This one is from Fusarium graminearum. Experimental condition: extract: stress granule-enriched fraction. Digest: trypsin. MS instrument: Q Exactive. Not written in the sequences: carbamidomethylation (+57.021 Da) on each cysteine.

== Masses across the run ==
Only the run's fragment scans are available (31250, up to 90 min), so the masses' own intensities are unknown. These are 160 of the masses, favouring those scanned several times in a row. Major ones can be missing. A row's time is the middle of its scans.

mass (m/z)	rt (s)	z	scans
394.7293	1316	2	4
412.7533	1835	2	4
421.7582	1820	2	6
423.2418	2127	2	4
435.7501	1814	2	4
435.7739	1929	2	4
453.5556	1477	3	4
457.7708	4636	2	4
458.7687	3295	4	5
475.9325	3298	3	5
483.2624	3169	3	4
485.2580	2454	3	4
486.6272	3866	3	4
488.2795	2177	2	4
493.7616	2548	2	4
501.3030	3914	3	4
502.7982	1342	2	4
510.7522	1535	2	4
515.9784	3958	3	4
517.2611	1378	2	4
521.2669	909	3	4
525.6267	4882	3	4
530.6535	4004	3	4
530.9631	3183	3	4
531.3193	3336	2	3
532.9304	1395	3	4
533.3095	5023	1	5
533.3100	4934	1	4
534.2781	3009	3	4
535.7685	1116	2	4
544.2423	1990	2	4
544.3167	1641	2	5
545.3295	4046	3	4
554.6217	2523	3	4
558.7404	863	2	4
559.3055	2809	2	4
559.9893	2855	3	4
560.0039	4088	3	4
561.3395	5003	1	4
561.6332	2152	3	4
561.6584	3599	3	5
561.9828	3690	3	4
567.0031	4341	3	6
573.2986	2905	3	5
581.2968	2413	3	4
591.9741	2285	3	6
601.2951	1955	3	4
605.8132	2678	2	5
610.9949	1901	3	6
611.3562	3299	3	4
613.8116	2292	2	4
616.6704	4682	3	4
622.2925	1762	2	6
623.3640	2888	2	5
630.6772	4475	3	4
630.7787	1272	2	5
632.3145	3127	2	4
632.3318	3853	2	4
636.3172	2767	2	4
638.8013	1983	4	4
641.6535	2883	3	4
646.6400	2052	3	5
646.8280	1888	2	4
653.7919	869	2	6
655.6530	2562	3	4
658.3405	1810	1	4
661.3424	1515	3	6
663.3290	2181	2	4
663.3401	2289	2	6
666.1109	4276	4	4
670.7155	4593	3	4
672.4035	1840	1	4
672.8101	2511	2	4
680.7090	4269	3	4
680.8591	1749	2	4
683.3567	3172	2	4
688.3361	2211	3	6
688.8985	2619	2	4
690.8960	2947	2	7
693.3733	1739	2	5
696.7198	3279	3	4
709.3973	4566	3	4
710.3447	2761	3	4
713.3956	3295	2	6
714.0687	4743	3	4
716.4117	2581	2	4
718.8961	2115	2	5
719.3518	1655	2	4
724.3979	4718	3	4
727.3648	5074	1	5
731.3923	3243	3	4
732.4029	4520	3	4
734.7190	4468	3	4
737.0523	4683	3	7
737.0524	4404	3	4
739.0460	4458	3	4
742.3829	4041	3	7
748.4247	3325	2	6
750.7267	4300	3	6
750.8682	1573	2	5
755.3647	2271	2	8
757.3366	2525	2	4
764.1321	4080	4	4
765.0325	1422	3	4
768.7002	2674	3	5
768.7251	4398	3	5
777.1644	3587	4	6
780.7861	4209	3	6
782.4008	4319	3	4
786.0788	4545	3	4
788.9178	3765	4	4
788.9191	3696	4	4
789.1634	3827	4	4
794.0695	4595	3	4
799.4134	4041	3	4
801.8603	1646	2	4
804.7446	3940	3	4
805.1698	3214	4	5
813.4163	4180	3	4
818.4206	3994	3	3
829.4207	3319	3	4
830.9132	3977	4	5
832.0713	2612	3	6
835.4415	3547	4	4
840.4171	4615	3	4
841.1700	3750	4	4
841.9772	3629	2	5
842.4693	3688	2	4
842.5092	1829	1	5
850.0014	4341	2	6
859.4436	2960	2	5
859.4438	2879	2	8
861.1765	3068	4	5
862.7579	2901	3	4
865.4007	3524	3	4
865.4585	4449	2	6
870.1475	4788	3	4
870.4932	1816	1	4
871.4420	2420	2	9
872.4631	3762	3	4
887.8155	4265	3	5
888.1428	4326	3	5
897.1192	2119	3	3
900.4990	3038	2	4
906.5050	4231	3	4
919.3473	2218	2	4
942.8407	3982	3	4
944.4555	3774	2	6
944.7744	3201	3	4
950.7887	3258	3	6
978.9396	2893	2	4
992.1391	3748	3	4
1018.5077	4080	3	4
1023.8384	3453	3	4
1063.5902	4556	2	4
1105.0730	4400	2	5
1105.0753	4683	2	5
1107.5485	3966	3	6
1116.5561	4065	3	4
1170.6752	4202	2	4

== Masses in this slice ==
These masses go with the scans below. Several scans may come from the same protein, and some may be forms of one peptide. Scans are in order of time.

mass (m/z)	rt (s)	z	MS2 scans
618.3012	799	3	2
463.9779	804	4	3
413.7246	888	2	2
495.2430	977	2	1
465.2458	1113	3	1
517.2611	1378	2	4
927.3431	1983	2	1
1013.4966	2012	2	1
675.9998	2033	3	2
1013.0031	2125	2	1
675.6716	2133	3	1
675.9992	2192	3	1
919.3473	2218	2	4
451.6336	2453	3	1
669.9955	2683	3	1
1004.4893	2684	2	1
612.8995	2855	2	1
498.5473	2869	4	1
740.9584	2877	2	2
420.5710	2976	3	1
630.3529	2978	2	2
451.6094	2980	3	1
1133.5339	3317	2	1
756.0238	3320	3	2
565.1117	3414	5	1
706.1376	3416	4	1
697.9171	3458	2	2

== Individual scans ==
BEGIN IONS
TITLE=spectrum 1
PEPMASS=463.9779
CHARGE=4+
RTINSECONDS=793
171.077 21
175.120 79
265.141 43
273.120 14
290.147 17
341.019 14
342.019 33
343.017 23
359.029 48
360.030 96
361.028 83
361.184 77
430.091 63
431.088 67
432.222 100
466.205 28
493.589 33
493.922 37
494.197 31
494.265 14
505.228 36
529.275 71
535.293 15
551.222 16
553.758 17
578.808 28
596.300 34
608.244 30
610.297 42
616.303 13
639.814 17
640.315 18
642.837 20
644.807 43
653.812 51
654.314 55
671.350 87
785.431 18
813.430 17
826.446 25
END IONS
Proposed sequence: ESSAHGGASSRPISPAADR
Match probability: 99%
Identified fragments: y4 432.222 | y14++ 671.350 | y1 175.120 | y3 361.184 | y5 529.275 | b14-H2O++ isotope 654.314 | b14-H2O++ 653.812 | y5++ 265.141 | b13-H2O++ 610.297 | y15+++ isotope 493.922 | b11-H2O++ 505.228 | y15+++ 493.589 | b5-H2O 494.197 | b7-H2O 608.244 | y11++ 578.808 | y8 826.446 | y13++ 642.837 | b12-H2O++ 553.758 | y2 290.147 | b6-H2O 551.222 | y10++ 535.293 | y2-NH3 273.120 | y6 616.303

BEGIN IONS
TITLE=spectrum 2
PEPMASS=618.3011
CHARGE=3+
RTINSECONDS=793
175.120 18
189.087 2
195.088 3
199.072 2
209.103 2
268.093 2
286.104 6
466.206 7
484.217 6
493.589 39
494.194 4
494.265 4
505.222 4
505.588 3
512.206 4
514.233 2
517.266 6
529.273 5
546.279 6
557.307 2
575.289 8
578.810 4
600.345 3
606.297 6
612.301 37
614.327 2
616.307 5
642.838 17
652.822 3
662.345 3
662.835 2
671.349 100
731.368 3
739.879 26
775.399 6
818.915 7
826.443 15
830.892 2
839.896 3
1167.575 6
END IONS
The same neutral mass as scan 1, at another charge and at about the same time. The peaks in common include scan 1's y1, y5, y6, y8, y11++, y13++ and y14++.
Proposed sequence: ESSAHGGASSRPISPAADR
Match probability: 99%
Identified fragments: y14++ 671.349 | precursor-H2O+++ 612.301 | y15++ 739.879 | y1 175.120 | y13++ 642.838 | y8 826.443 | y18+++ 575.289 | y17++ 818.915 | a5 484.217 | y16+++ 517.266 | y17+++ 546.279 | y16++ 775.399 | b3-H2O 286.104 | y6 616.307 | y5 529.273 | y11++ 578.810 | b5 512.206 | b11-H2O++ 505.222 | y15-NH3++ 731.368 | internal HG 195.088 | b18++ 839.896 | y14-H2O++ 662.345 | b2-H2O 199.072 | y12++ 614.327 | a2 189.087 | b18-H2O++ 830.892 | b11++ 514.233 | internal AH 209.103 | y14-NH3++ 662.835

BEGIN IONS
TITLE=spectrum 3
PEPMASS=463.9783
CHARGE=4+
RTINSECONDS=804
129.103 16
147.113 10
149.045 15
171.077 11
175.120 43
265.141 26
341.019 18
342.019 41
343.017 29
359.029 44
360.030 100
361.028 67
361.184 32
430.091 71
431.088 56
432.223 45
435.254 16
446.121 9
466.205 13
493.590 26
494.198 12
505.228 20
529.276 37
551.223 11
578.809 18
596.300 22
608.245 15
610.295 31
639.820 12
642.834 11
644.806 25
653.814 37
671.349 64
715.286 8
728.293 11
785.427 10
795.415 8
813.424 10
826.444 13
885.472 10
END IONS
Same precursor as scan 1 and at about the same time. The peaks in common include scan 1's y4, y5, y5++, y8, y11++, y13++, y14++ and y15+++.
Proposed sequence: ESSAHGGASSRPISPAADR
Match probability: 99%
Identified fragments: y14++ 671.349 | y4 432.223 | y1 175.120 | y5 529.276 | b14-H2O++ 653.814 | y3 361.184 | b13-H2O++ 610.295 | y5++ 265.141 | y15+++ 493.590 | b11-H2O++ 505.228 | y11++ 578.809 | b7-H2O 608.245 | y8 826.444 | b5-H2O 494.198 | y13++ 642.834 | b6-H2O 551.223

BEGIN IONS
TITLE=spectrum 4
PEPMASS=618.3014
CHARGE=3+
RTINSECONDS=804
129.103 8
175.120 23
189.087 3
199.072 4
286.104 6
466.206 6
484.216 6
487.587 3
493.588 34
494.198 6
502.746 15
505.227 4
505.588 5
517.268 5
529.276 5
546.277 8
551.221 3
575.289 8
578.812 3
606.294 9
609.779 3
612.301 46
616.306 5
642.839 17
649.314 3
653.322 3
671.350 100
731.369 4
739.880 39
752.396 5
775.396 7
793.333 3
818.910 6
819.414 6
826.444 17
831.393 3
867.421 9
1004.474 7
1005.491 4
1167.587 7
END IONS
The same neutral mass as scan 1, at another charge and at about the same time. Recurring here: scan 1's y1, y5, y6, y8, y11++, y13++ and y14++.
Proposed sequence: ESSAHGGASSRPISPAADR
Match probability: 99%
Identified fragments: y14++ 671.350 | precursor-H2O+++ 612.301 | y15++ 739.880 | y1 175.120 | y8 826.444 | y13++ 642.839 | y17+++ 546.277 | y18+++ 575.289 | y16++ 775.396 | y17++ isotope 819.414 | b3-H2O 286.104 | b5-H2O 494.198 | y17++ 818.910 | y5 529.276 | y6 616.306 | y16+++ 517.268 | b11-H2O++ 505.227 | b2-H2O 199.072 | y15-NH3++ 731.369 | y11++ 578.812 | a2 189.087 | b6-H2O 551.221

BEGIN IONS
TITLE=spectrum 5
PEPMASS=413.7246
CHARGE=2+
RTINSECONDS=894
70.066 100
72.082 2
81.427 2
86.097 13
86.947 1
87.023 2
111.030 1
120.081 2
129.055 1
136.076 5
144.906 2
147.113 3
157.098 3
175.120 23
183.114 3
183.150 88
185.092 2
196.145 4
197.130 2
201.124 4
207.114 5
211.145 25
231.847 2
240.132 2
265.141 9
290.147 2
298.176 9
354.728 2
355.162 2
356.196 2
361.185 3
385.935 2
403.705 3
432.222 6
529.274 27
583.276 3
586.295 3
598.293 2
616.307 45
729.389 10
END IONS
Relative to scan 2, the neutral mass is about 1026.45 Da lighter. Recurring here: scan 2's y1, y5 and y6.
Proposed sequence: PISPAADR
Match probability: 99%
Identified fragments: imm. P 70.066 | a2 183.150 | y6 616.307 | y5 529.274 | b2 211.145 | y1 175.120 | imm. L/I 86.097 | y7 729.389 | b3 298.176 | y5++ 265.141 | y4 432.222 | internal IS 201.124 | internal SP-CO 157.098 | y3 361.185 | internal IS-H2O 183.114 | y6-H2O 598.293 | internal SP 185.092 | internal PAAD 355.162 | y2 290.147 | y7-H2O++ 356.196

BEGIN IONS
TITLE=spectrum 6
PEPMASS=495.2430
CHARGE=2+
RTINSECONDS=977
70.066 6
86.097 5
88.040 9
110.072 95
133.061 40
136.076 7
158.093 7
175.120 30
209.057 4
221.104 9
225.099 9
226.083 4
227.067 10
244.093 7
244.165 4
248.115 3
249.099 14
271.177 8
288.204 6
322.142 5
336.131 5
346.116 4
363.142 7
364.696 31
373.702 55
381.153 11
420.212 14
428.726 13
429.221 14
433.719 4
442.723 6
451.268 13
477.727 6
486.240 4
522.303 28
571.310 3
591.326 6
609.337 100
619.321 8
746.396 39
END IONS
Proposed sequence: DQHSAYLR
Match probability: 99%
Identified fragments: y5 609.337 | imm. H 110.072 | y6++ 373.702 | y6 746.396 | y6-H2O++ 364.696 | y1 175.120 | y4 522.303 | y7-NH3++ 429.221 | y7-H2O++ 428.726 | y3 451.268 | b3 381.153 | b2-NH3 227.067 | a1 88.040 | internal HS 225.099 | y2-NH3 271.177 | b3-H2O 363.142 | y1-NH3 158.093 | imm. Y 136.076 | b2 244.093 | y2 288.204 | y5-H2O 591.326 | imm. L/I 86.097 | internal SAY 322.142 | precursor-H2O++ 486.240 | b2-H2O 226.083

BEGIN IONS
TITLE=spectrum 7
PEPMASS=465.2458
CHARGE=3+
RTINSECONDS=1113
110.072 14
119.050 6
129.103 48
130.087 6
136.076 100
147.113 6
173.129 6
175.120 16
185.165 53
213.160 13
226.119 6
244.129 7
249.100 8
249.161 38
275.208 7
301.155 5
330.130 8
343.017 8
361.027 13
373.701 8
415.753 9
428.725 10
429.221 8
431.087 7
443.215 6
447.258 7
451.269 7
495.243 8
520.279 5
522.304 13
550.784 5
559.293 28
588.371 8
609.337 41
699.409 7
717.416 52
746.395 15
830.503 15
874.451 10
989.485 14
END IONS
Against scan 6, the neutral mass is about 404.24 Da heavier. The peaks in common include that scan's y1, y3, y4, y5, y6 and y6++.
Proposed sequence: YIKDQHSAYLR
Match probability: 99%
Identified fragments: imm. Y 136.076 | y5 609.337 | a2 249.161 | y9++ 559.293 | y1 175.120 | y6 746.395 | imm. H 110.072 | y8 989.485 | y4 522.304 | y7-H2O++ 428.725 | y7 874.451 | y6++ 373.701 | y8++ 495.243 | y7-NH3++ 429.221 | y3 451.269 | internal KD 244.129 | b4 520.279 | y9-NH3++ 550.784

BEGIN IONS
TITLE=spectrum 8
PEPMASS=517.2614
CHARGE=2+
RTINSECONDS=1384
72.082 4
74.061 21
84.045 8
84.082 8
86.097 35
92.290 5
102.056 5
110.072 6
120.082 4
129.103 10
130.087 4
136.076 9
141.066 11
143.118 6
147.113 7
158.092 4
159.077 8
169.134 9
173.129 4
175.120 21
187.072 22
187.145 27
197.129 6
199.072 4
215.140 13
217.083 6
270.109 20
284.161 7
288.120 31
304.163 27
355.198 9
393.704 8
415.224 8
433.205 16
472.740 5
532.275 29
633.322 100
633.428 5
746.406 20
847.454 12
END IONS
Proposed sequence: ADTLTVEER
Match probability: 99%
Identified fragments: y5 633.322 | imm. L/I 86.097 | b3 288.120 | y4 532.275 | internal TL-CO 187.145 | y2 304.163 | b2 187.072 | imm. T 74.061 | y1 175.120 | y6 746.406 | b3-H2O 270.109 | y3 433.205 | internal TL 215.140 | y7 847.454 | y7-H2O++ 415.224 | a2 159.077 | imm. E-H2O 84.045 | internal DT 217.083 | internal TL-H2O 197.129 | y8-H2O++ 472.740 | imm. E 102.056 | y1-NH3 158.092 | imm. V 72.082 | internal DT-H2O 199.072

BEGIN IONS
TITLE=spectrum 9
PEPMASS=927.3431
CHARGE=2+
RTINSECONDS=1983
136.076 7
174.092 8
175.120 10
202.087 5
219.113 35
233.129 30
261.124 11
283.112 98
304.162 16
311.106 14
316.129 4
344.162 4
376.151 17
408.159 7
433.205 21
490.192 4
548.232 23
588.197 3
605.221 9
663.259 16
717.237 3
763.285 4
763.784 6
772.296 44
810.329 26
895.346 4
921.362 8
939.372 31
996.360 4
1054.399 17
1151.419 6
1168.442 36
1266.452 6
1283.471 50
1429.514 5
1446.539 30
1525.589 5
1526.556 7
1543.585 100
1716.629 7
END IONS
Proposed sequence: M[Oxidation]YPYDNDEFDDEER
Match probability: 99%
Identified fragments: y12 1543.585 | a2 283.112 | y10 1283.471 | y12++ 772.296 | y9 1168.442 | y7 939.372 | internal YP-CO 233.129 | y11 1446.539 | y6 810.329 | y4 548.232 | y3 433.205 | y8 1054.399 | internal PYD 376.151 | y2 304.162 | y5 663.259 | b2 311.106 | internal YP 261.124 | y1 175.120 | internal PYDND 605.221 | y7-H2O 921.362 | y12-NH3 1526.556 | b3 408.159 | imm. Y 136.076 | y10-NH3 1266.452 | y9-NH3 1151.419 | y12-NH3++ 763.784 | y11-NH3 1429.514 | y12-H2O++ 763.285 | internal PYDN 490.192 | b3-CH4SO 344.162 | precursor-CH4SO++ 895.346

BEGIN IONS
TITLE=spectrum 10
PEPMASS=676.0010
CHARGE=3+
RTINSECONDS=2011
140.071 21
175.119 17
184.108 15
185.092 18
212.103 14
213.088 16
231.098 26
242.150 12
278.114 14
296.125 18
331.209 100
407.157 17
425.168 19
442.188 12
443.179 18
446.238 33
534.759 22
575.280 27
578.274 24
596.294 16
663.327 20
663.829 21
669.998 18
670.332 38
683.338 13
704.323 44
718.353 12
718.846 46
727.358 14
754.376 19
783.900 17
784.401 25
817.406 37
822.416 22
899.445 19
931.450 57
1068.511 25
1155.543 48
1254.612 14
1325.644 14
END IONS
Proposed sequence: QTTEIQAVSHNIEEN[Deamidated]GVR
Match probability: 99%
Identified fragments: y3 331.209 | y8 931.450 | y10 1155.543 | y13-NH3++ 718.846 | y6 704.323 | precursor-NH3+++ 670.332 | y7 817.406 | y4 446.238 | y5 575.280 | internal TE 231.098 | y14++ isotope 784.401 | y9 1068.511 | y10++ 578.274 | y9++ 534.759 | y12++ isotope 663.829 | y12++ 663.327 | b7-H2O 754.376 | precursor-H2O+++ 669.998 | b4-NH3 443.179 | y1 175.119 | y14++ 783.900 | b11-H2O++ 596.294 | b2-NH3 213.088 | b2-H2O 212.103 | y12 1325.644 | y13++ 727.358 | y11 1254.612 | b6-H2O 683.338 | internal IQ 242.150 | y13-H2O++ 718.353

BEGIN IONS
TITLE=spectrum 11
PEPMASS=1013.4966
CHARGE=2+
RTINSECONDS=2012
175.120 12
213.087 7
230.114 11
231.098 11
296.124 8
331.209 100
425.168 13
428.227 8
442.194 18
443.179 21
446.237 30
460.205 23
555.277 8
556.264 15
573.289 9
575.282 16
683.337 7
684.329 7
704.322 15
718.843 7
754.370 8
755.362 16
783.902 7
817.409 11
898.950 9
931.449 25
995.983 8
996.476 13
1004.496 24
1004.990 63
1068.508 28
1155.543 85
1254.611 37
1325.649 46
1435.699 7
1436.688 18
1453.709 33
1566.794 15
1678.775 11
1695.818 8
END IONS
The same neutral mass as scan 10, at another charge and at about the same time. Shared peaks include scan 10's y6, y7, y8, y9, y10, y11, y12 and y14++.
Proposed sequence: QTTEIQAVSHNIEEN[Deamidated]GVR
Match probability: 99%
Identified fragments: y3 331.209 | y10 1155.543 | precursor-NH3++ 1004.990 | y12 1325.649 | y11 1254.611 | y13 1453.709 | y4 446.237 | y9 1068.508 | y8 931.449 | precursor-H2O++ 1004.496 | b4 460.205 | b4-NH3 443.179 | b4-H2O 442.194 | y13-NH3 1436.688 | y5 575.282 | b7-NH3 755.362 | b5-NH3 556.264 | y14 1566.794 | y6 704.322 | y1 175.120 | internal TE 231.098 | y7 817.409 | b2 230.114 | b15-NH3 1678.775 | y16++ 898.950 | b5 573.289 | b5-H2O 555.277 | y4-H2O 428.227 | b7-H2O 754.370 | y13-H2O 1435.699 | b2-NH3 213.087 | y13-NH3++ 718.843 | b6-H2O 683.337 | y14++ 783.902

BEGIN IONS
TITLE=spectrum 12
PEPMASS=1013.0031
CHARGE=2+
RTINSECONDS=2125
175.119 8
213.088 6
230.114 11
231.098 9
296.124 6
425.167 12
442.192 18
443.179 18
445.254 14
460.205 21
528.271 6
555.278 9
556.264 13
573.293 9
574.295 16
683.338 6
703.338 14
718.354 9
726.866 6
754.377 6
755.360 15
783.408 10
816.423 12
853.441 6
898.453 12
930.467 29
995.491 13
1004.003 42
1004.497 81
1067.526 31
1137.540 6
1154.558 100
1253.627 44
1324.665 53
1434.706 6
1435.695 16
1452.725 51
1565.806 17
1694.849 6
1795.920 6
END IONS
Relative to scan 11, the neutral mass is about 0.99 Da lighter. Shared peaks include that scan's b2, b4, b5 and y1. Moved by the same mass: that scan's y4 to 445.254, y5 to 574.295, y6 to 703.338, y7 to 816.423, y8 to 930.467.
Proposed sequence: QTTEIQAVSHNIEENGVR
Match probability: 99%
Identified fragments: y10 1154.558 | precursor-NH3++ 1004.497 | y12 1324.665 | y13 1452.725 | y11 1253.627 | precursor-H2O++ 1004.003 | y9 1067.526 | y8 930.467 | b4 460.205 | b4-NH3 443.179 | b4-H2O 442.192 | y14 1565.806 | y5 574.295 | y13-NH3 1435.695 | b7-NH3 755.360 | y6 703.338 | y4 445.254 | b5-NH3 556.264 | y7 816.423 | y16++ 898.453 | b2 230.114 | y14++ 783.408 | y13-NH3++ 718.354 | b5 573.293 | internal TE 231.098 | b5-H2O 555.278 | y1 175.119 | y10-NH3 1137.540 | b7-H2O 754.377 | y13++ 726.866 | y15 1694.849 | b8-H2O 853.441 | b6-H2O 683.338 | b2-NH3 213.088

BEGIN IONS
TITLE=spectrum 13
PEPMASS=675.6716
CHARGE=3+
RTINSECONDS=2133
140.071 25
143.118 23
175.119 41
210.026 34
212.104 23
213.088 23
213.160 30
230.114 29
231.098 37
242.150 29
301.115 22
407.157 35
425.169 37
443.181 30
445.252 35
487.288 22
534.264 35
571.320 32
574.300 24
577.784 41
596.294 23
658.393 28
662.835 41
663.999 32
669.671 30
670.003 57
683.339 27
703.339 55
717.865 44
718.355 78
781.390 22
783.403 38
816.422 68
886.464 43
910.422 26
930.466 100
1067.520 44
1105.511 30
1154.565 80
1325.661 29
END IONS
Same neutral mass as scan 12, in a different charge state and at about the same time. Recurring here: scan 12's y4, y5, y6, y7, y8, y9, y10 and y14++.
Proposed sequence: QTTEIQAVSHNIEENGVR
Match probability: 99%
Identified fragments: y8 930.466 | y10 1154.565 | y13-NH3++ 718.355 | y7 816.422 | precursor-NH3+++ 670.003 | y6 703.339 | y13-H2O++ 717.865 | y9 1067.520 | y12++ 662.835 | y10++ 577.784 | y1 175.119 | y14++ 783.403 | internal TE 231.098 | y4 445.252 | y9++ 534.264 | b4-NH3 443.181 | precursor-H2O+++ 669.671 | b2 230.114 | internal IQ 242.150 | b6-H2O 683.339 | y5 574.300 | b11-H2O++ 596.294 | b2-NH3 213.088 | b2-H2O 212.104 | internal ENG 301.115

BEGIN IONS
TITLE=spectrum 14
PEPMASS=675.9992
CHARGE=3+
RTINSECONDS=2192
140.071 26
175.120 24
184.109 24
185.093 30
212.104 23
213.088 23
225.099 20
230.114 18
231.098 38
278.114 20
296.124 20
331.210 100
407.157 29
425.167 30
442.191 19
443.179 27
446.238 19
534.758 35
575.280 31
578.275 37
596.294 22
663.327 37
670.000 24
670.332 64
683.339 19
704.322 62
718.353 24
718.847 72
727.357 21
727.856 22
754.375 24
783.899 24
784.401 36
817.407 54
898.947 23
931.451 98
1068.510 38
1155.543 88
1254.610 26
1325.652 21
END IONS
The same neutral mass as scan 11, at another charge, but 3 min later. Shared peaks include scan 11's y7, y8, y9, y10, y11, y12, y14++ and y16++.
Proposed sequence: QTTEIQAVSHNIEEN[Deamidated]GVR
Match probability: 99%
Identified fragments: y3 331.210 | y8 931.451 | y10 1155.543 | y13-NH3++ 718.847 | precursor-NH3+++ 670.332 | y6 704.322 | y7 817.407 | y9 1068.510 | internal TE 231.098 | y10++ 578.275 | y12++ 663.327 | y14++ isotope 784.401 | y9++ 534.758 | y5 575.280 | b4-NH3 443.179 | y11 1254.610 | y1 175.120 | y14++ 783.899 | b7-H2O 754.375 | precursor-H2O+++ 670.000 | y13-H2O++ 718.353 | y16++ 898.947 | b2-H2O 212.104 | b2-NH3 213.088 | b11-H2O++ 596.294 | y13++ isotope 727.856 | y12 1325.652 | y13++ 727.357 | internal SH 225.099 | b6-H2O 683.339 | y4 446.238 | b4-H2O 442.191 | b2 230.114

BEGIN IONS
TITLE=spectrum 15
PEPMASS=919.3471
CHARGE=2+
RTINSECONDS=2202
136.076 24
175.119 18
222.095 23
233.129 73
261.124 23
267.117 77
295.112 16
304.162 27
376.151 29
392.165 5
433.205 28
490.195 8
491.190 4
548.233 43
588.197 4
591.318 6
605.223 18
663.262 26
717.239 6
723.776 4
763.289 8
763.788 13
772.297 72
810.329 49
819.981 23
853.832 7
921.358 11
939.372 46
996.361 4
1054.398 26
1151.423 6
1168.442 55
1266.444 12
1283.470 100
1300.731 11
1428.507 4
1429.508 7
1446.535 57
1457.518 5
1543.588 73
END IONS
Compared with scan 9, this peptide measures about 15.99 Da lighter. The peaks in common include that scan's y6, y7, y8, y9, y10, y11, y12 and y12++. Shifted by that mass: scan 9's b2 to 295.112, b3 to 392.165.
Proposed sequence: MYPYDNDEFDDEER
Match probability: 99%
Identified fragments: y10 1283.470 | a2 267.117 | internal YP-CO 233.129 | y12 1543.588 | y12++ 772.297 | y11 1446.535 | y9 1168.442 | y6 810.329 | y7 939.372 | y4 548.233 | internal PYD 376.151 | y3 433.205 | y2 304.162 | y5 663.262 | y8 1054.398 | imm. Y 136.076 | internal YP 261.124 | internal PYDND 605.223 | y1 175.119 | b2 295.112 | y12-NH3++ 763.788 | y10-NH3 1266.444 | y7-H2O 921.358 | internal PYDN 490.195 | y12-H2O++ 763.289 | y13++ 853.832 | y11-NH3 1429.508 | y9-NH3 1151.423 | b3 392.165 | y11++ 723.776

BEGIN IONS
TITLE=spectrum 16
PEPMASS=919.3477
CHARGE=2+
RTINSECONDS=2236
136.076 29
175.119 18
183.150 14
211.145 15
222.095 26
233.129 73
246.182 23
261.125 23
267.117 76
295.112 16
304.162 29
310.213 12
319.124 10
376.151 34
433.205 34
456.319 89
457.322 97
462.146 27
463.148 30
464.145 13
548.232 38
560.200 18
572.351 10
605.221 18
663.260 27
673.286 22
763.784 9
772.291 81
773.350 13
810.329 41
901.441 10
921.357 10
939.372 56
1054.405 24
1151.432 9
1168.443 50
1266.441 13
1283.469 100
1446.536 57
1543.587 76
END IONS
Same precursor as scan 15. The peaks in common include that scan's y6, y7, y8, y9, y10, y11, y12 and y12++.
Proposed sequence: MYPYDNDEFDDEER
Match probability: 99%
Identified fragments: y10 1283.469 | y12++ 772.291 | y12 1543.587 | a2 267.117 | internal YP-CO 233.129 | y11 1446.536 | y7 939.372 | y9 1168.443 | y6 810.329 | y4 548.232 | y3 433.205 | internal PYD 376.151 | y2 304.162 | imm. Y 136.076 | y5 663.260 | y8 1054.405 | internal YP 261.125 | y1 175.119 | internal PYDND 605.221 | b2 295.112 | y10-NH3 1266.441 | y7-H2O 921.357 | y12-NH3++ 763.784

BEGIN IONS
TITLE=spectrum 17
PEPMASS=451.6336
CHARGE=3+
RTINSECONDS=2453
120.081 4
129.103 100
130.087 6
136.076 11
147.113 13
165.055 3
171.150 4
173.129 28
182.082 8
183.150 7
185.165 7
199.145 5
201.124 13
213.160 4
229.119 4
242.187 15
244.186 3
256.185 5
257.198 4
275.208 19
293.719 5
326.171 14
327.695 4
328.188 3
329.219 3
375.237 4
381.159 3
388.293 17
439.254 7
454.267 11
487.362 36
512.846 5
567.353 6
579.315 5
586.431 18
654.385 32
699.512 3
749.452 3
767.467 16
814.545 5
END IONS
Proposed sequence: SLKPIDIVVLKK
Match probability: 99%
Identified fragments: y1-H2O 129.103 | y4 487.362 | b6 654.385 | a2 173.129 | y2 275.208 | y5 586.431 | y3 388.293 | b7 767.467 | internal LK 242.187 | internal PID 326.171 | b2 201.124 | y1 147.113 | internal KPID 454.267 | internal IV-CO 185.165 | internal PIDI 439.254 | y1-NH3 130.087 | internal VV 199.145 | y9++ 512.846 | y7 814.545 | y5++ 293.719 | internal VV-CO 171.150 | internal IV 213.160 | y2-H2O 257.198 | internal ID 229.119 | b7-H2O++ 375.237 | b6++ 327.695 | y6 699.512 | internal DIV 328.188 | b7-H2O 749.452 | y4++ 244.186 | b3 329.219

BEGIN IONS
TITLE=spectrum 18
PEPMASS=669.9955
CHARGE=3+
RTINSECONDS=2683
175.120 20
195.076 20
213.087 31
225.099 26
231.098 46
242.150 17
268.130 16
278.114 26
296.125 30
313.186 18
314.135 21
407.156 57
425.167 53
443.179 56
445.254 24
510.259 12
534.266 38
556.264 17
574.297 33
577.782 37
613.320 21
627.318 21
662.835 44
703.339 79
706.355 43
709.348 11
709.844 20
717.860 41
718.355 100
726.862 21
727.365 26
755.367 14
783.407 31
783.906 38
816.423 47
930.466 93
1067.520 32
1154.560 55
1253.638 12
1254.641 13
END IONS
Compared with scan 12, this peptide measures about 17.03 Da lighter. Shared peaks include that scan's y6, y7, y8, y9, y10, y11, y13++ and y14++. Moved by the same mass: scan 12's b2 to 213.087, b4 to 443.179, b5 to 556.264.
Proposed sequence: [Gln->pyro-Glu]-QTTEIQAVSHNIEENGVR
Match probability: 99%
Identified fragments: y13-NH3++ 718.355 | y8 930.466 | y6 703.339 | b4 443.179 | y10 1154.560 | b4-H2O 425.167 | y7 816.423 | internal TE 231.098 | y12++ 662.835 | y9++ 534.266 | y14++ isotope 783.906 | y10++ 577.782 | y5 574.297 | y9 1067.520 | b2 213.087 | y14++ 783.407 | b3-H2O 296.125 | y13++ isotope 727.365 | internal SH 225.099 | y4 445.254 | y11++ 627.318 | b3 314.135 | y13++ 726.862 | y1 175.120 | b2-H2O 195.076 | internal IQA 313.186 | internal IQ 242.150 | b5 556.264 | y11 isotope 1254.641 | y11 1253.638

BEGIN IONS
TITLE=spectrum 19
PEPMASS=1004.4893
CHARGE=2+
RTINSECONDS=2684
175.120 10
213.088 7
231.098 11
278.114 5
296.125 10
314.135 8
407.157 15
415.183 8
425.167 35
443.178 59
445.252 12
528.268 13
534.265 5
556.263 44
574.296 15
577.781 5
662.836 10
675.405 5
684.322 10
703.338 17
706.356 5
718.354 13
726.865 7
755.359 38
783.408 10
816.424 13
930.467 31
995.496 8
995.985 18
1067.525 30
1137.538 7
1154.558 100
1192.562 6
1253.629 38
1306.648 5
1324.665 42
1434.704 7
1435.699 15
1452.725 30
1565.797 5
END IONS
Same neutral mass as scan 18, in a different charge state and at about the same time. Shared peaks include scan 18's y9, y9++, y10, y10++, y11, y12++, y13++ and y14++.
Proposed sequence: [Gln->pyro-Glu]-QTTEIQAVSHNIEENGVR
Match probability: 99%
Identified fragments: y10 1154.558 | b4 443.178 | b5 556.263 | y12 1324.665 | y11 1253.629 | b7 755.359 | b4-H2O 425.167 | y8 930.467 | y13 1452.725 | y9 1067.525 | precursor-NH3++ 995.985 | y6 703.338 | y5 574.296 | y13-NH3 1435.699 | y13-NH3++ 718.354 | a5 528.268 | y7 816.424 | y4 445.252 | internal TE 231.098 | b6 684.322 | b3-H2O 296.125 | y12++ 662.836 | y14++ 783.408 | y1 175.120 | b3 314.135 | a4 415.183 | precursor-H2O++ 995.496 | y10-NH3 1137.538 | y13++ 726.865 | b2 213.088 | b11 1192.562 | y12-H2O 1306.648 | y14 1565.797 | y10++ 577.781 | y9++ 534.265

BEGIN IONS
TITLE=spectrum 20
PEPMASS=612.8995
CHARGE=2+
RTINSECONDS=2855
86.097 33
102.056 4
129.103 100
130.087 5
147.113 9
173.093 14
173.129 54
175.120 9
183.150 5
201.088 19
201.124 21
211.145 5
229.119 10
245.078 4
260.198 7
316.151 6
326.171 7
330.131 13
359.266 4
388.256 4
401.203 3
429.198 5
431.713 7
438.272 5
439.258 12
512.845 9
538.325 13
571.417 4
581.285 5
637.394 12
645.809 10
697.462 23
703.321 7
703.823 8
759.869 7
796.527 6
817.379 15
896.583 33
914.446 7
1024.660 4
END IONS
Relative to scan 17, this peptide measures about 128.09 Da lighter. Recurring here: that scan's b2 and y1. Shifted by that mass: that scan's y3 to 260.198 (y2 here), y4 to 359.266 (y3 here), y6 to 571.417 (y5 here).
Proposed sequence: SLKPIDIVVLK
Match probability: 99%
Identified fragments: y1-H2O 129.103 | a2 173.129 | imm. L/I 86.097 | y8 896.583 | b2 201.124 | internal PIDIV 538.325 | internal PIDIVV 637.394 | internal PIDI 439.258 | y9++ 512.845 | y1 147.113 | y2 260.198 | internal PID 326.171 | y1-NH3 130.087 | y5 571.417 | y3 359.266

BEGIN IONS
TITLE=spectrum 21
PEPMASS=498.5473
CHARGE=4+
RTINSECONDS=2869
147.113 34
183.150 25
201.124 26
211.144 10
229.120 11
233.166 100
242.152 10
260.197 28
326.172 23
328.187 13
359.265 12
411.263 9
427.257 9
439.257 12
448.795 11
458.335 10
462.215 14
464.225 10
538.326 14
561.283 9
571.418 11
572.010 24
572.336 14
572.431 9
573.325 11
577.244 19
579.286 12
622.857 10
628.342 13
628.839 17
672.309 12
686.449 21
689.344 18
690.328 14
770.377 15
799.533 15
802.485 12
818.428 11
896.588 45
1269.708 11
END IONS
Compared with scan 20, this peptide measures about 766.38 Da heavier. The peaks in common include scan 20's y1, y2, y3, y5 and y8.
Proposed sequence: FIQPSGHSLKPIDIVVLK
Match probability: 90%
Identified fragments: a2 233.166 | y8 896.588 | y1 147.113 | y2 260.197 | internal SL 201.124 | internal PI-CO 183.150 | internal PID 326.172 | y6 686.449 | y7 799.533 | internal PIDIV 538.326 | internal DIV 328.187 | y3 359.265 | internal PIDI 439.257 | internal PSGHSL 579.286 | y8++ 448.795 | internal ID 229.120 | y5 571.418 | y4 458.335 | internal IQ 242.152 | internal PI 211.144 | internal DIVV 427.257

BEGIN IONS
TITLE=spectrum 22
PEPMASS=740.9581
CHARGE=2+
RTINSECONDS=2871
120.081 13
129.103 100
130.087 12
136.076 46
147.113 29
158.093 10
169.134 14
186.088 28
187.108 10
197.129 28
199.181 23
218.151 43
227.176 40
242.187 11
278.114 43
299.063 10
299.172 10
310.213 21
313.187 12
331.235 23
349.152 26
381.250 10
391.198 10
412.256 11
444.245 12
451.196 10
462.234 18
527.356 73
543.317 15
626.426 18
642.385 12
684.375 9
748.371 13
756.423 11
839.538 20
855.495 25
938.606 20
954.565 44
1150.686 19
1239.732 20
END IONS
Proposed sequence: KLSDVVNVVPVIAK
Match probability: 99%
Identified fragments: y1-H2O 129.103 | y5 527.356 | b9 954.565 | y2 218.151 | y1 147.113 | internal VP 197.129 | b8 855.495 | y3 331.235 | internal PVI 310.213 | y8 839.538 | y12 1239.732 | y9 938.606 | b11 1150.686 | y6 626.426 | b5 543.317 | internal VP-CO 169.134 | b4 444.245 | y1-NH3 130.087 | b6 642.385 | internal VVN 313.187 | b2 242.187 | internal VVNV 412.256 | b7 756.423 | internal PVIA 381.250

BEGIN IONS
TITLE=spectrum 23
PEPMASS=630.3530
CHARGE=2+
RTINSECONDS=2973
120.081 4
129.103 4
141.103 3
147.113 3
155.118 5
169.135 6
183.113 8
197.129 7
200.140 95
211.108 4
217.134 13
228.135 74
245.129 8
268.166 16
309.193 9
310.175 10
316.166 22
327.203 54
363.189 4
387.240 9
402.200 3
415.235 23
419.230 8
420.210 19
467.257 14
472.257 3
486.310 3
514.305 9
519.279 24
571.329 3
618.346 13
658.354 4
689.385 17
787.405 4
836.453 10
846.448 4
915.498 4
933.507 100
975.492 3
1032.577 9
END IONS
Proposed sequence: NLVPFAVVGSEK
Match probability: 99%
Identified fragments: y9 933.507 | a2 200.140 | b2 228.135 | b3 327.203 | y5 519.279 | internal VPFA 415.235 | internal PFA 316.166 | y4 420.210 | y7 689.385 | y9++ 467.257 | y6 618.346 | internal PF-CO 217.134 | b3-NH3 310.175 | y8 836.453 | y10 1032.577 | b3-H2O 309.193 | internal PFAVV 514.305 | internal PF 245.129 | internal VP 197.129 | internal VP-CO 169.135 | y9-H2O 915.498 | y1-H2O 129.103 | imm. F 120.081 | b2-NH3 211.108 | y3 363.189 | y1 147.113 | b5 571.329 | y4-H2O 402.200

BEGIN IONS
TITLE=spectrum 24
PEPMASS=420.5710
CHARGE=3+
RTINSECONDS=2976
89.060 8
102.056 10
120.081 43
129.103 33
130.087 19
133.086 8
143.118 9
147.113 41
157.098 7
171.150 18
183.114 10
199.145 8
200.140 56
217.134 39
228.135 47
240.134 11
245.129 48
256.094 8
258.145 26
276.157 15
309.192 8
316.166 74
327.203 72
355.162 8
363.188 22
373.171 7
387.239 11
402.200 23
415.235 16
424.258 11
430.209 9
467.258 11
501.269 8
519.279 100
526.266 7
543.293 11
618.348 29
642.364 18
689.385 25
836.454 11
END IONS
The same neutral mass as scan 23, in a different charge state and at about the same time. Recurring here: that scan's b3, y1, y3, y5, y6, y7, y8 and y9++.
Proposed sequence: NLVPFAVVGSEK
Match probability: 99%
Identified fragments: y5 519.279 | internal PFA 316.166 | b3 327.203 | a2 200.140 | internal PF 245.129 | b2 228.135 | imm. F 120.081 | y1 147.113 | internal PF-CO 217.134 | y1-H2O 129.103 | y6 618.348 | y2-H2O 258.145 | y7 689.385 | y4-H2O 402.200 | y3 363.188 | y1-NH3 130.087 | b6 642.364 | internal VV-CO 171.150 | internal VPFA 415.235 | y2 276.157 | b4 424.258 | y8 836.454 | y9++ 467.258 | imm. E 102.056 | internal VV 199.145 | b3-H2O 309.192 | y5-H2O 501.269 | internal VG 157.098 | internal VGSE 373.171

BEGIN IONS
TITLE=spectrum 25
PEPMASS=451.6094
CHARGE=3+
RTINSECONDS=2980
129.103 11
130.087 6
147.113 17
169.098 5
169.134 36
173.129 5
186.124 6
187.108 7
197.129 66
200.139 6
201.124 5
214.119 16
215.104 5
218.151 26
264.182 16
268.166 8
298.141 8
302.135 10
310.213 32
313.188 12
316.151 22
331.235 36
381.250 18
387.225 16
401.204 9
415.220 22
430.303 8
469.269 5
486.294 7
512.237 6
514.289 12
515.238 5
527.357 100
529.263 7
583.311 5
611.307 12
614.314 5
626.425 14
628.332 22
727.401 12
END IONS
Compared with scan 22, this peptide measures about 128.10 Da lighter. Recurring here: scan 22's y1, y2, y3, y5 and y6. Shifted by that mass: scan 22's b4 to 316.151 (b3 here), b5 to 415.220 (b4 here), b6 to 514.289 (b5 here), b7 to 628.332 (b6 here), b8 to 727.401 (b7 here).
Proposed sequence: LSDVVNVVPVIAK
Match probability: 99%
Identified fragments: y5 527.357 | internal VP 197.129 | internal VP-CO 169.134 | y3 331.235 | internal PVI 310.213 | y2 218.151 | b3 316.151 | b4 415.220 | b6 628.332 | internal PVIA 381.250 | y1 147.113 | internal VN 214.119 | a4 387.225 | y5++ 264.182 | y6 626.425 | b6-NH3 611.307 | b5 514.289 | internal VVN 313.188 | b7 727.401 | y1-H2O 129.103 | internal SDV 302.135 | internal SDVV 401.204 | y4 430.303 | b3-H2O 298.141 | internal DV-CO 187.108 | a5 486.294 | internal VN-CO 186.124 | y1-NH3 130.087 | y2-H2O 200.139 | a2 173.129 | internal DV 215.104 | b2 201.124

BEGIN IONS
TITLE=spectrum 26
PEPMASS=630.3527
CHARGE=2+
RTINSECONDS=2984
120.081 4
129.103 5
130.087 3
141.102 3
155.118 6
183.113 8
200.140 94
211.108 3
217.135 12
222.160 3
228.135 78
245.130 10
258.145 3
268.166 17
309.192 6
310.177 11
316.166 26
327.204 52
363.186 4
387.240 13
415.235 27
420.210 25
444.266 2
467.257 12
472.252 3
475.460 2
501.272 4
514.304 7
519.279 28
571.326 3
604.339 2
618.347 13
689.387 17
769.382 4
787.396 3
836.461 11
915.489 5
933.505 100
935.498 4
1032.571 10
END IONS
The same neutral mass as scan 24, in a different charge state and at about the same time. Shared peaks include scan 24's b2, b3, y3, y5, y6, y7, y8 and y9++.
Proposed sequence: NLVPFAVVGSEK
Match probability: 99%
Identified fragments: y9 933.505 | a2 200.140 | b2 228.135 | b3 327.204 | y5 519.279 | internal VPFA 415.235 | internal PFA 316.166 | y4 420.210 | y7 689.387 | y6 618.347 | internal PF-CO 217.135 | y9++ 467.257 | b3-NH3 310.177 | y8 836.461 | internal PF 245.130 | y10 1032.571 | internal PFAVV 514.304 | b3-H2O 309.192 | y9-H2O 915.489 | y1-H2O 129.103 | y3 363.186 | y5-H2O 501.272 | imm. F 120.081 | b5 571.326 | y2-H2O 258.145 | b2-NH3 211.108 | y1-NH3 130.087

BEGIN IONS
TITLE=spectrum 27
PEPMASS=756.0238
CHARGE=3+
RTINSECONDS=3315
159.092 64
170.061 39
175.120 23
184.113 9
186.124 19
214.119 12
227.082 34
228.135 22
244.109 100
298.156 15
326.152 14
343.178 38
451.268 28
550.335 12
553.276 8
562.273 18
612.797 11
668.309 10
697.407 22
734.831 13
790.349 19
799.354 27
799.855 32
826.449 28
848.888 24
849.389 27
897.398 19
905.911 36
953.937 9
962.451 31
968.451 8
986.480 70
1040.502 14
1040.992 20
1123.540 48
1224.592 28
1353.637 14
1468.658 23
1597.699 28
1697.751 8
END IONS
Proposed sequence: WGVINVEDETHCEFVYLR
Match probability: 99%
Identified fragments: b2 244.109 | y7 986.480 | imm. W 159.092 | y8 1123.540 | b3 343.178 | y14++ 905.911 | y12++ isotope 799.855 | y15++ 962.451 | y12 1597.699 | y6 826.449 | y3 451.268 | y9 1224.592 | y13++ isotope 849.389 | y12++ 799.354 | y13++ 848.888 | y11 1468.658 | y1 175.120 | internal IN 228.135 | y5 697.407 | y14-NH3++ 897.398 | y12-H2O++ 790.349 | internal NV-CO 186.124 | y8++ 562.273 | y10 1353.637 | y17++ 1040.502 | y11++ 734.831 | y4 550.335 | internal NV 214.119 | y9++ 612.797 | y10-H2O++ 668.309 | y15-NH3++ 953.937 | b5-NH3 553.276

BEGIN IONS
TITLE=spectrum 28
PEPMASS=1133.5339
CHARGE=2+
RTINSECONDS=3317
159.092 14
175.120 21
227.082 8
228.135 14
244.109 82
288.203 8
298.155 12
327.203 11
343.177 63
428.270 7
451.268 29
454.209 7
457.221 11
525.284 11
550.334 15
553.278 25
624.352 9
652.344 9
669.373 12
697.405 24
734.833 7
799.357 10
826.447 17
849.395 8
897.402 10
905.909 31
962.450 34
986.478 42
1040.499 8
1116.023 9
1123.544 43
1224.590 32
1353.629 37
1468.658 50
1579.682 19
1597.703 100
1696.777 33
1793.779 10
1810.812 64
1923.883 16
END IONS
Same neutral mass as scan 27, at another charge and at about the same time. The peaks in common include scan 27's y10, y11, y11++, y12, y12++, y14++, y15++ and y17++.
Proposed sequence: WGVINVEDETHCEFVYLR
Match probability: 99%
Identified fragments: y12 1597.703 | b2 244.109 | y14 1810.812 | b3 343.177 | y11 1468.658 | y8 1123.544 | y7 986.478 | y10 1353.629 | y15++ 962.450 | y13 1696.777 | y9 1224.590 | y14++ 905.909 | y3 451.268 | b5-NH3 553.278 | y5 697.405 | y1 175.120 | y12-H2O 1579.682 | y6 826.447 | y15 1923.883 | y4 550.334 | internal IN 228.135 | imm. W 159.092 | b6 669.373 | internal VIN 327.203 | y14-NH3 1793.779 | y14-NH3++ 897.402 | y12++ 799.357 | b6-NH3 652.344 | y17++ 1040.499 | y2 288.203 | y11++ 734.833

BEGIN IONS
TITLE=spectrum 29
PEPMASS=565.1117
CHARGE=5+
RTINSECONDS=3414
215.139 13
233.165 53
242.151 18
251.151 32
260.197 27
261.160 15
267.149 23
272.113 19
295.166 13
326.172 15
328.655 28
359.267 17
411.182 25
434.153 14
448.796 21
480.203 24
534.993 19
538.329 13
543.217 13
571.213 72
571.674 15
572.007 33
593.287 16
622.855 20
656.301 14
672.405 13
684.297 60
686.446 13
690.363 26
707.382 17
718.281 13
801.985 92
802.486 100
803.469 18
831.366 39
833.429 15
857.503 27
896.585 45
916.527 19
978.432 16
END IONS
Against scan 21, the neutral mass is about 830.36 Da heavier. Recurring here: that scan's y2, y3, y6, y8 and y8++.
Proposed sequence: IHCCLFFIQPSGHSLKPIDIVVLK
Match probability: 90%
Identified fragments: y15++ isotope 802.486 | y15++ 801.985 | b4 571.213 | b5 684.297 | internal LF-CO 233.165 | y8 896.585 | b6 831.366 | b2 251.151 | y2 260.197 | y16-NH3++ 857.503 | b3 411.182 | y8++ 448.796 | y15+++ 534.993 | internal IQ 242.151 | y3 359.267 | b7 978.432 | internal PID 326.172 | internal LF 261.160 | a5 656.301 | internal CCL 434.153 | a4 543.217 | y6 686.446

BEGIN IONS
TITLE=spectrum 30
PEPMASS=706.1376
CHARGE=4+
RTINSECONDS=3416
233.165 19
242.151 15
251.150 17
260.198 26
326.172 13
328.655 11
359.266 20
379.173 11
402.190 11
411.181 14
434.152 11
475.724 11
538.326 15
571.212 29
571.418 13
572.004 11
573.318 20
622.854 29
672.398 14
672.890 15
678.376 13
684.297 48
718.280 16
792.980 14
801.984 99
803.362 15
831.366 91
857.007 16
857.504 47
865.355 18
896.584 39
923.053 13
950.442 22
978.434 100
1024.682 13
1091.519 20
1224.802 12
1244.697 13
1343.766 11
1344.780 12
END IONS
The same neutral mass as scan 29, in a different charge state and at about the same time. Recurring here: that scan's b4, b5, b6, b7, y2, y3, y8 and y15++.
Proposed sequence: IHCCLFFIQPSGHSLKPIDIVVLK
Match probability: 99%
Identified fragments: b7 978.434 | y15++ 801.984 | b6 831.366 | b5 684.297 | y16-NH3++ 857.504 | y8 896.584 | b4 571.212 | y2 260.198 | a7 950.442 | b8 1091.519 | y3 359.266 | b2 251.150 | y16-H2O++ 857.007 | internal IQ 242.151 | internal PIDIV 538.326 | b3 411.181 | y15-H2O++ 792.980 | y9 1024.682 | y5 571.418 | internal PID 326.172 | y11 1224.802 | internal CCL 434.152 | internal PSGH 379.173

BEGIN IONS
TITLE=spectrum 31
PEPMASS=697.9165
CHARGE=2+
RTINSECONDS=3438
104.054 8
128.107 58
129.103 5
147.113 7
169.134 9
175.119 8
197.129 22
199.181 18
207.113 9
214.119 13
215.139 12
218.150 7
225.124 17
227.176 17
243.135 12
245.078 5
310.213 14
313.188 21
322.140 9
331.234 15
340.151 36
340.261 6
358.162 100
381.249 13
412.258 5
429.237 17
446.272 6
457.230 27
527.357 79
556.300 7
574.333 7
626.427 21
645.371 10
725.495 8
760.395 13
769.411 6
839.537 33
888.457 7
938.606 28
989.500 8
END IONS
Compared with scan 25, the neutral mass is about 42.01 Da heavier. Shared peaks include scan 25's y1, y2, y3, y5 and y6. Shifted by that mass: scan 25's b2 to 243.135, b3 to 358.162, b4 to 457.230, b5 to 556.300, b7 to 769.411.
Proposed sequence: [Acetyl]-LSDVVNVVPVIAK
Match probability: 90%
Identified fragments: b3 358.162 | y5 527.357 | a1 128.107 | b3-H2O 340.151 | y8 839.537 | y9 938.606 | b4 457.230 | internal VP 197.129 | internal VVN 313.188 | y6 626.427 | b2-H2O 225.124 | a4 429.237 | y3 331.234 | internal PVI 310.213 | internal VN 214.119 | internal PVIA 381.249 | b2 243.135 | a2 215.139 | internal VP-CO 169.134 | y7 725.495 | y2 218.150 | y1 147.113 | b5 556.300 | b7 769.411 | internal VVNV 412.258 | y1-H2O 129.103

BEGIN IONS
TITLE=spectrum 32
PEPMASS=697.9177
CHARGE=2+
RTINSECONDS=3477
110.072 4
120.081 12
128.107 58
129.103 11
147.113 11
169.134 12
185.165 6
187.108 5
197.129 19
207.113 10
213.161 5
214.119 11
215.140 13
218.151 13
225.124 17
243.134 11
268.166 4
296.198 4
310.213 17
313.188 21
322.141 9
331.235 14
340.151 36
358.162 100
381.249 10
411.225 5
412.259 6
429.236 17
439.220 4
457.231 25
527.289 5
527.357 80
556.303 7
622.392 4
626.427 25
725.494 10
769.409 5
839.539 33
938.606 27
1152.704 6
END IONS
The same precursor as scan 31. Recurring here: scan 31's y1, y2, y3, y5, y6, y7, y8 and y9.
Proposed sequence: [Acetyl]-LSDVVNVVPVIAK
Match probability: 85%
Identified fragments: b3 358.162 | y5 527.357 | a1 128.107 | b3-H2O 340.151 | y8 839.539 | y9 938.606 | y6 626.427 | b4 457.231 | internal VVN 313.188 | internal VP 197.129 | b2-H2O 225.124 | a4 429.236 | internal PVI 310.213 | y3 331.235 | a2 215.140 | y2 218.151 | internal VP-CO 169.134 | y1-H2O 129.103 | internal VN 214.119 | y1 147.113 | b2 243.134 | internal PVIA 381.249 | y7 725.494 | b5 556.303 | internal VVNV 412.259 | internal VI-CO 185.165 | y11 1152.704 | b7 769.409 | internal VI 213.161 | internal VVP 296.198 | b4-H2O 439.220

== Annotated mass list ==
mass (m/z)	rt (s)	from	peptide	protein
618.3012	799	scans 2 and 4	ESSAHGGASSRPISPAADR	Septin-type G domain-containing protein (A0A2H3FXA9)
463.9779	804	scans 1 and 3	ESSAHGGASSRPISPAADR	Septin-type G domain-containing protein (A0A2H3FXA9)
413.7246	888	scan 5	PISPAADR	Septin-type G domain-containing protein (A0A2H3FXA9)
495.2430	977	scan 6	DQHSAYLR	Septin-type G domain-containing protein (A0A2H3FXA9)
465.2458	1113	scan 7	YIKDQHSAYLR	Septin-type G domain-containing protein (A0A2H3FXA9)
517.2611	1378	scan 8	ADTLTVEER	Septin-type G domain-containing protein (A0A2H3FXA9)
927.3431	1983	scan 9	M[Oxidation]YPYDNDEFDDEER	Septin-type G domain-containing protein (A0A2H3FXA9)
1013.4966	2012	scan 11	QTTEIQAVSHNIEEN[Deamidated]GVR	Septin-type G domain-containing protein (A0A2H3FXA9)
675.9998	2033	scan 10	QTTEIQAVSHNIEEN[Deamidated]GVR	Septin-type G domain-containing protein (A0A2H3FXA9)
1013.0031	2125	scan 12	QTTEIQAVSHNIEENGVR	Septin-type G domain-containing protein (A0A2H3FXA9)
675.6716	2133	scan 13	QTTEIQAVSHNIEENGVR	Septin-type G domain-containing protein (A0A2H3FXA9)
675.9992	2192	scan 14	QTTEIQAVSHNIEEN[Deamidated]GVR	Septin-type G domain-containing protein (A0A2H3FXA9)
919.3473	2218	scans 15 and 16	MYPYDNDEFDDEER	Septin-type G domain-containing protein (A0A2H3FXA9)
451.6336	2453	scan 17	SLKPIDIVVLKK	Septin-type G domain-containing protein (A0A2H3FXA9)
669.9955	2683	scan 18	[Gln->pyro-Glu]-QTTEIQAVSHNIEENGVR	Septin-type G domain-containing protein (A0A2H3FXA9)
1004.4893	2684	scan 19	[Gln->pyro-Glu]-QTTEIQAVSHNIEENGVR	Septin-type G domain-containing protein (A0A2H3FXA9)
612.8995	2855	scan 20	SLKPIDIVVLK	Septin-type G domain-containing protein (A0A2H3FXA9)
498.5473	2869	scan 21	FIQPSGHSLKPIDIVVLK	Septin-type G domain-containing protein (A0A2H3FXA9)
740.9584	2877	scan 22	KLSDVVNVVPVIAK	Septin-type G domain-containing protein (A0A2H3FXA9)
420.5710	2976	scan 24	NLVPFAVVGSEK	Septin-type G domain-containing protein (A0A2H3FXA9)
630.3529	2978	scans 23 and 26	NLVPFAVVGSEK	Septin-type G domain-containing protein (A0A2H3FXA9)
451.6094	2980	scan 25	LSDVVNVVPVIAK	Septin-type G domain-containing protein (A0A2H3FXA9)
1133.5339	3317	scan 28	WGVINVEDETHCEFVYLR	Septin-type G domain-containing protein (A0A2H3FXA9)
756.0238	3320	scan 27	WGVINVEDETHCEFVYLR	Septin-type G domain-containing protein (A0A2H3FXA9)
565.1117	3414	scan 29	IHCCLFFIQPSGHSLKPIDIVVLK	Septin-type G domain-containing protein (A0A2H3FXA9)
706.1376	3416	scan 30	IHCCLFFIQPSGHSLKPIDIVVLK	Septin-type G domain-containing protein (A0A2H3FXA9)
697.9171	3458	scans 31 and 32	[Acetyl]-LSDVVNVVPVIAK	Septin-type G domain-containing protein (A0A2H3FXA9)

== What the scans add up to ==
- Scans 1, 2, 3, 4, 5, 6, 7, 8, 9, 10, 11, 12, 13, 14, 15, 16, 17, 18, 19, 20, 21, 22, 23, 24, 25, 26, 27, 28, 29, 30, 31 and 32: 15 peptides of Septin-type G domain-containing protein (FUG_LOCUS355997, A0A2H3FXA9, Gibberella zeae). These scans cover residues 74-91, 118-128, 144-190, 208-221, 229-240, 256-273 and 306-324 of its 338 residues.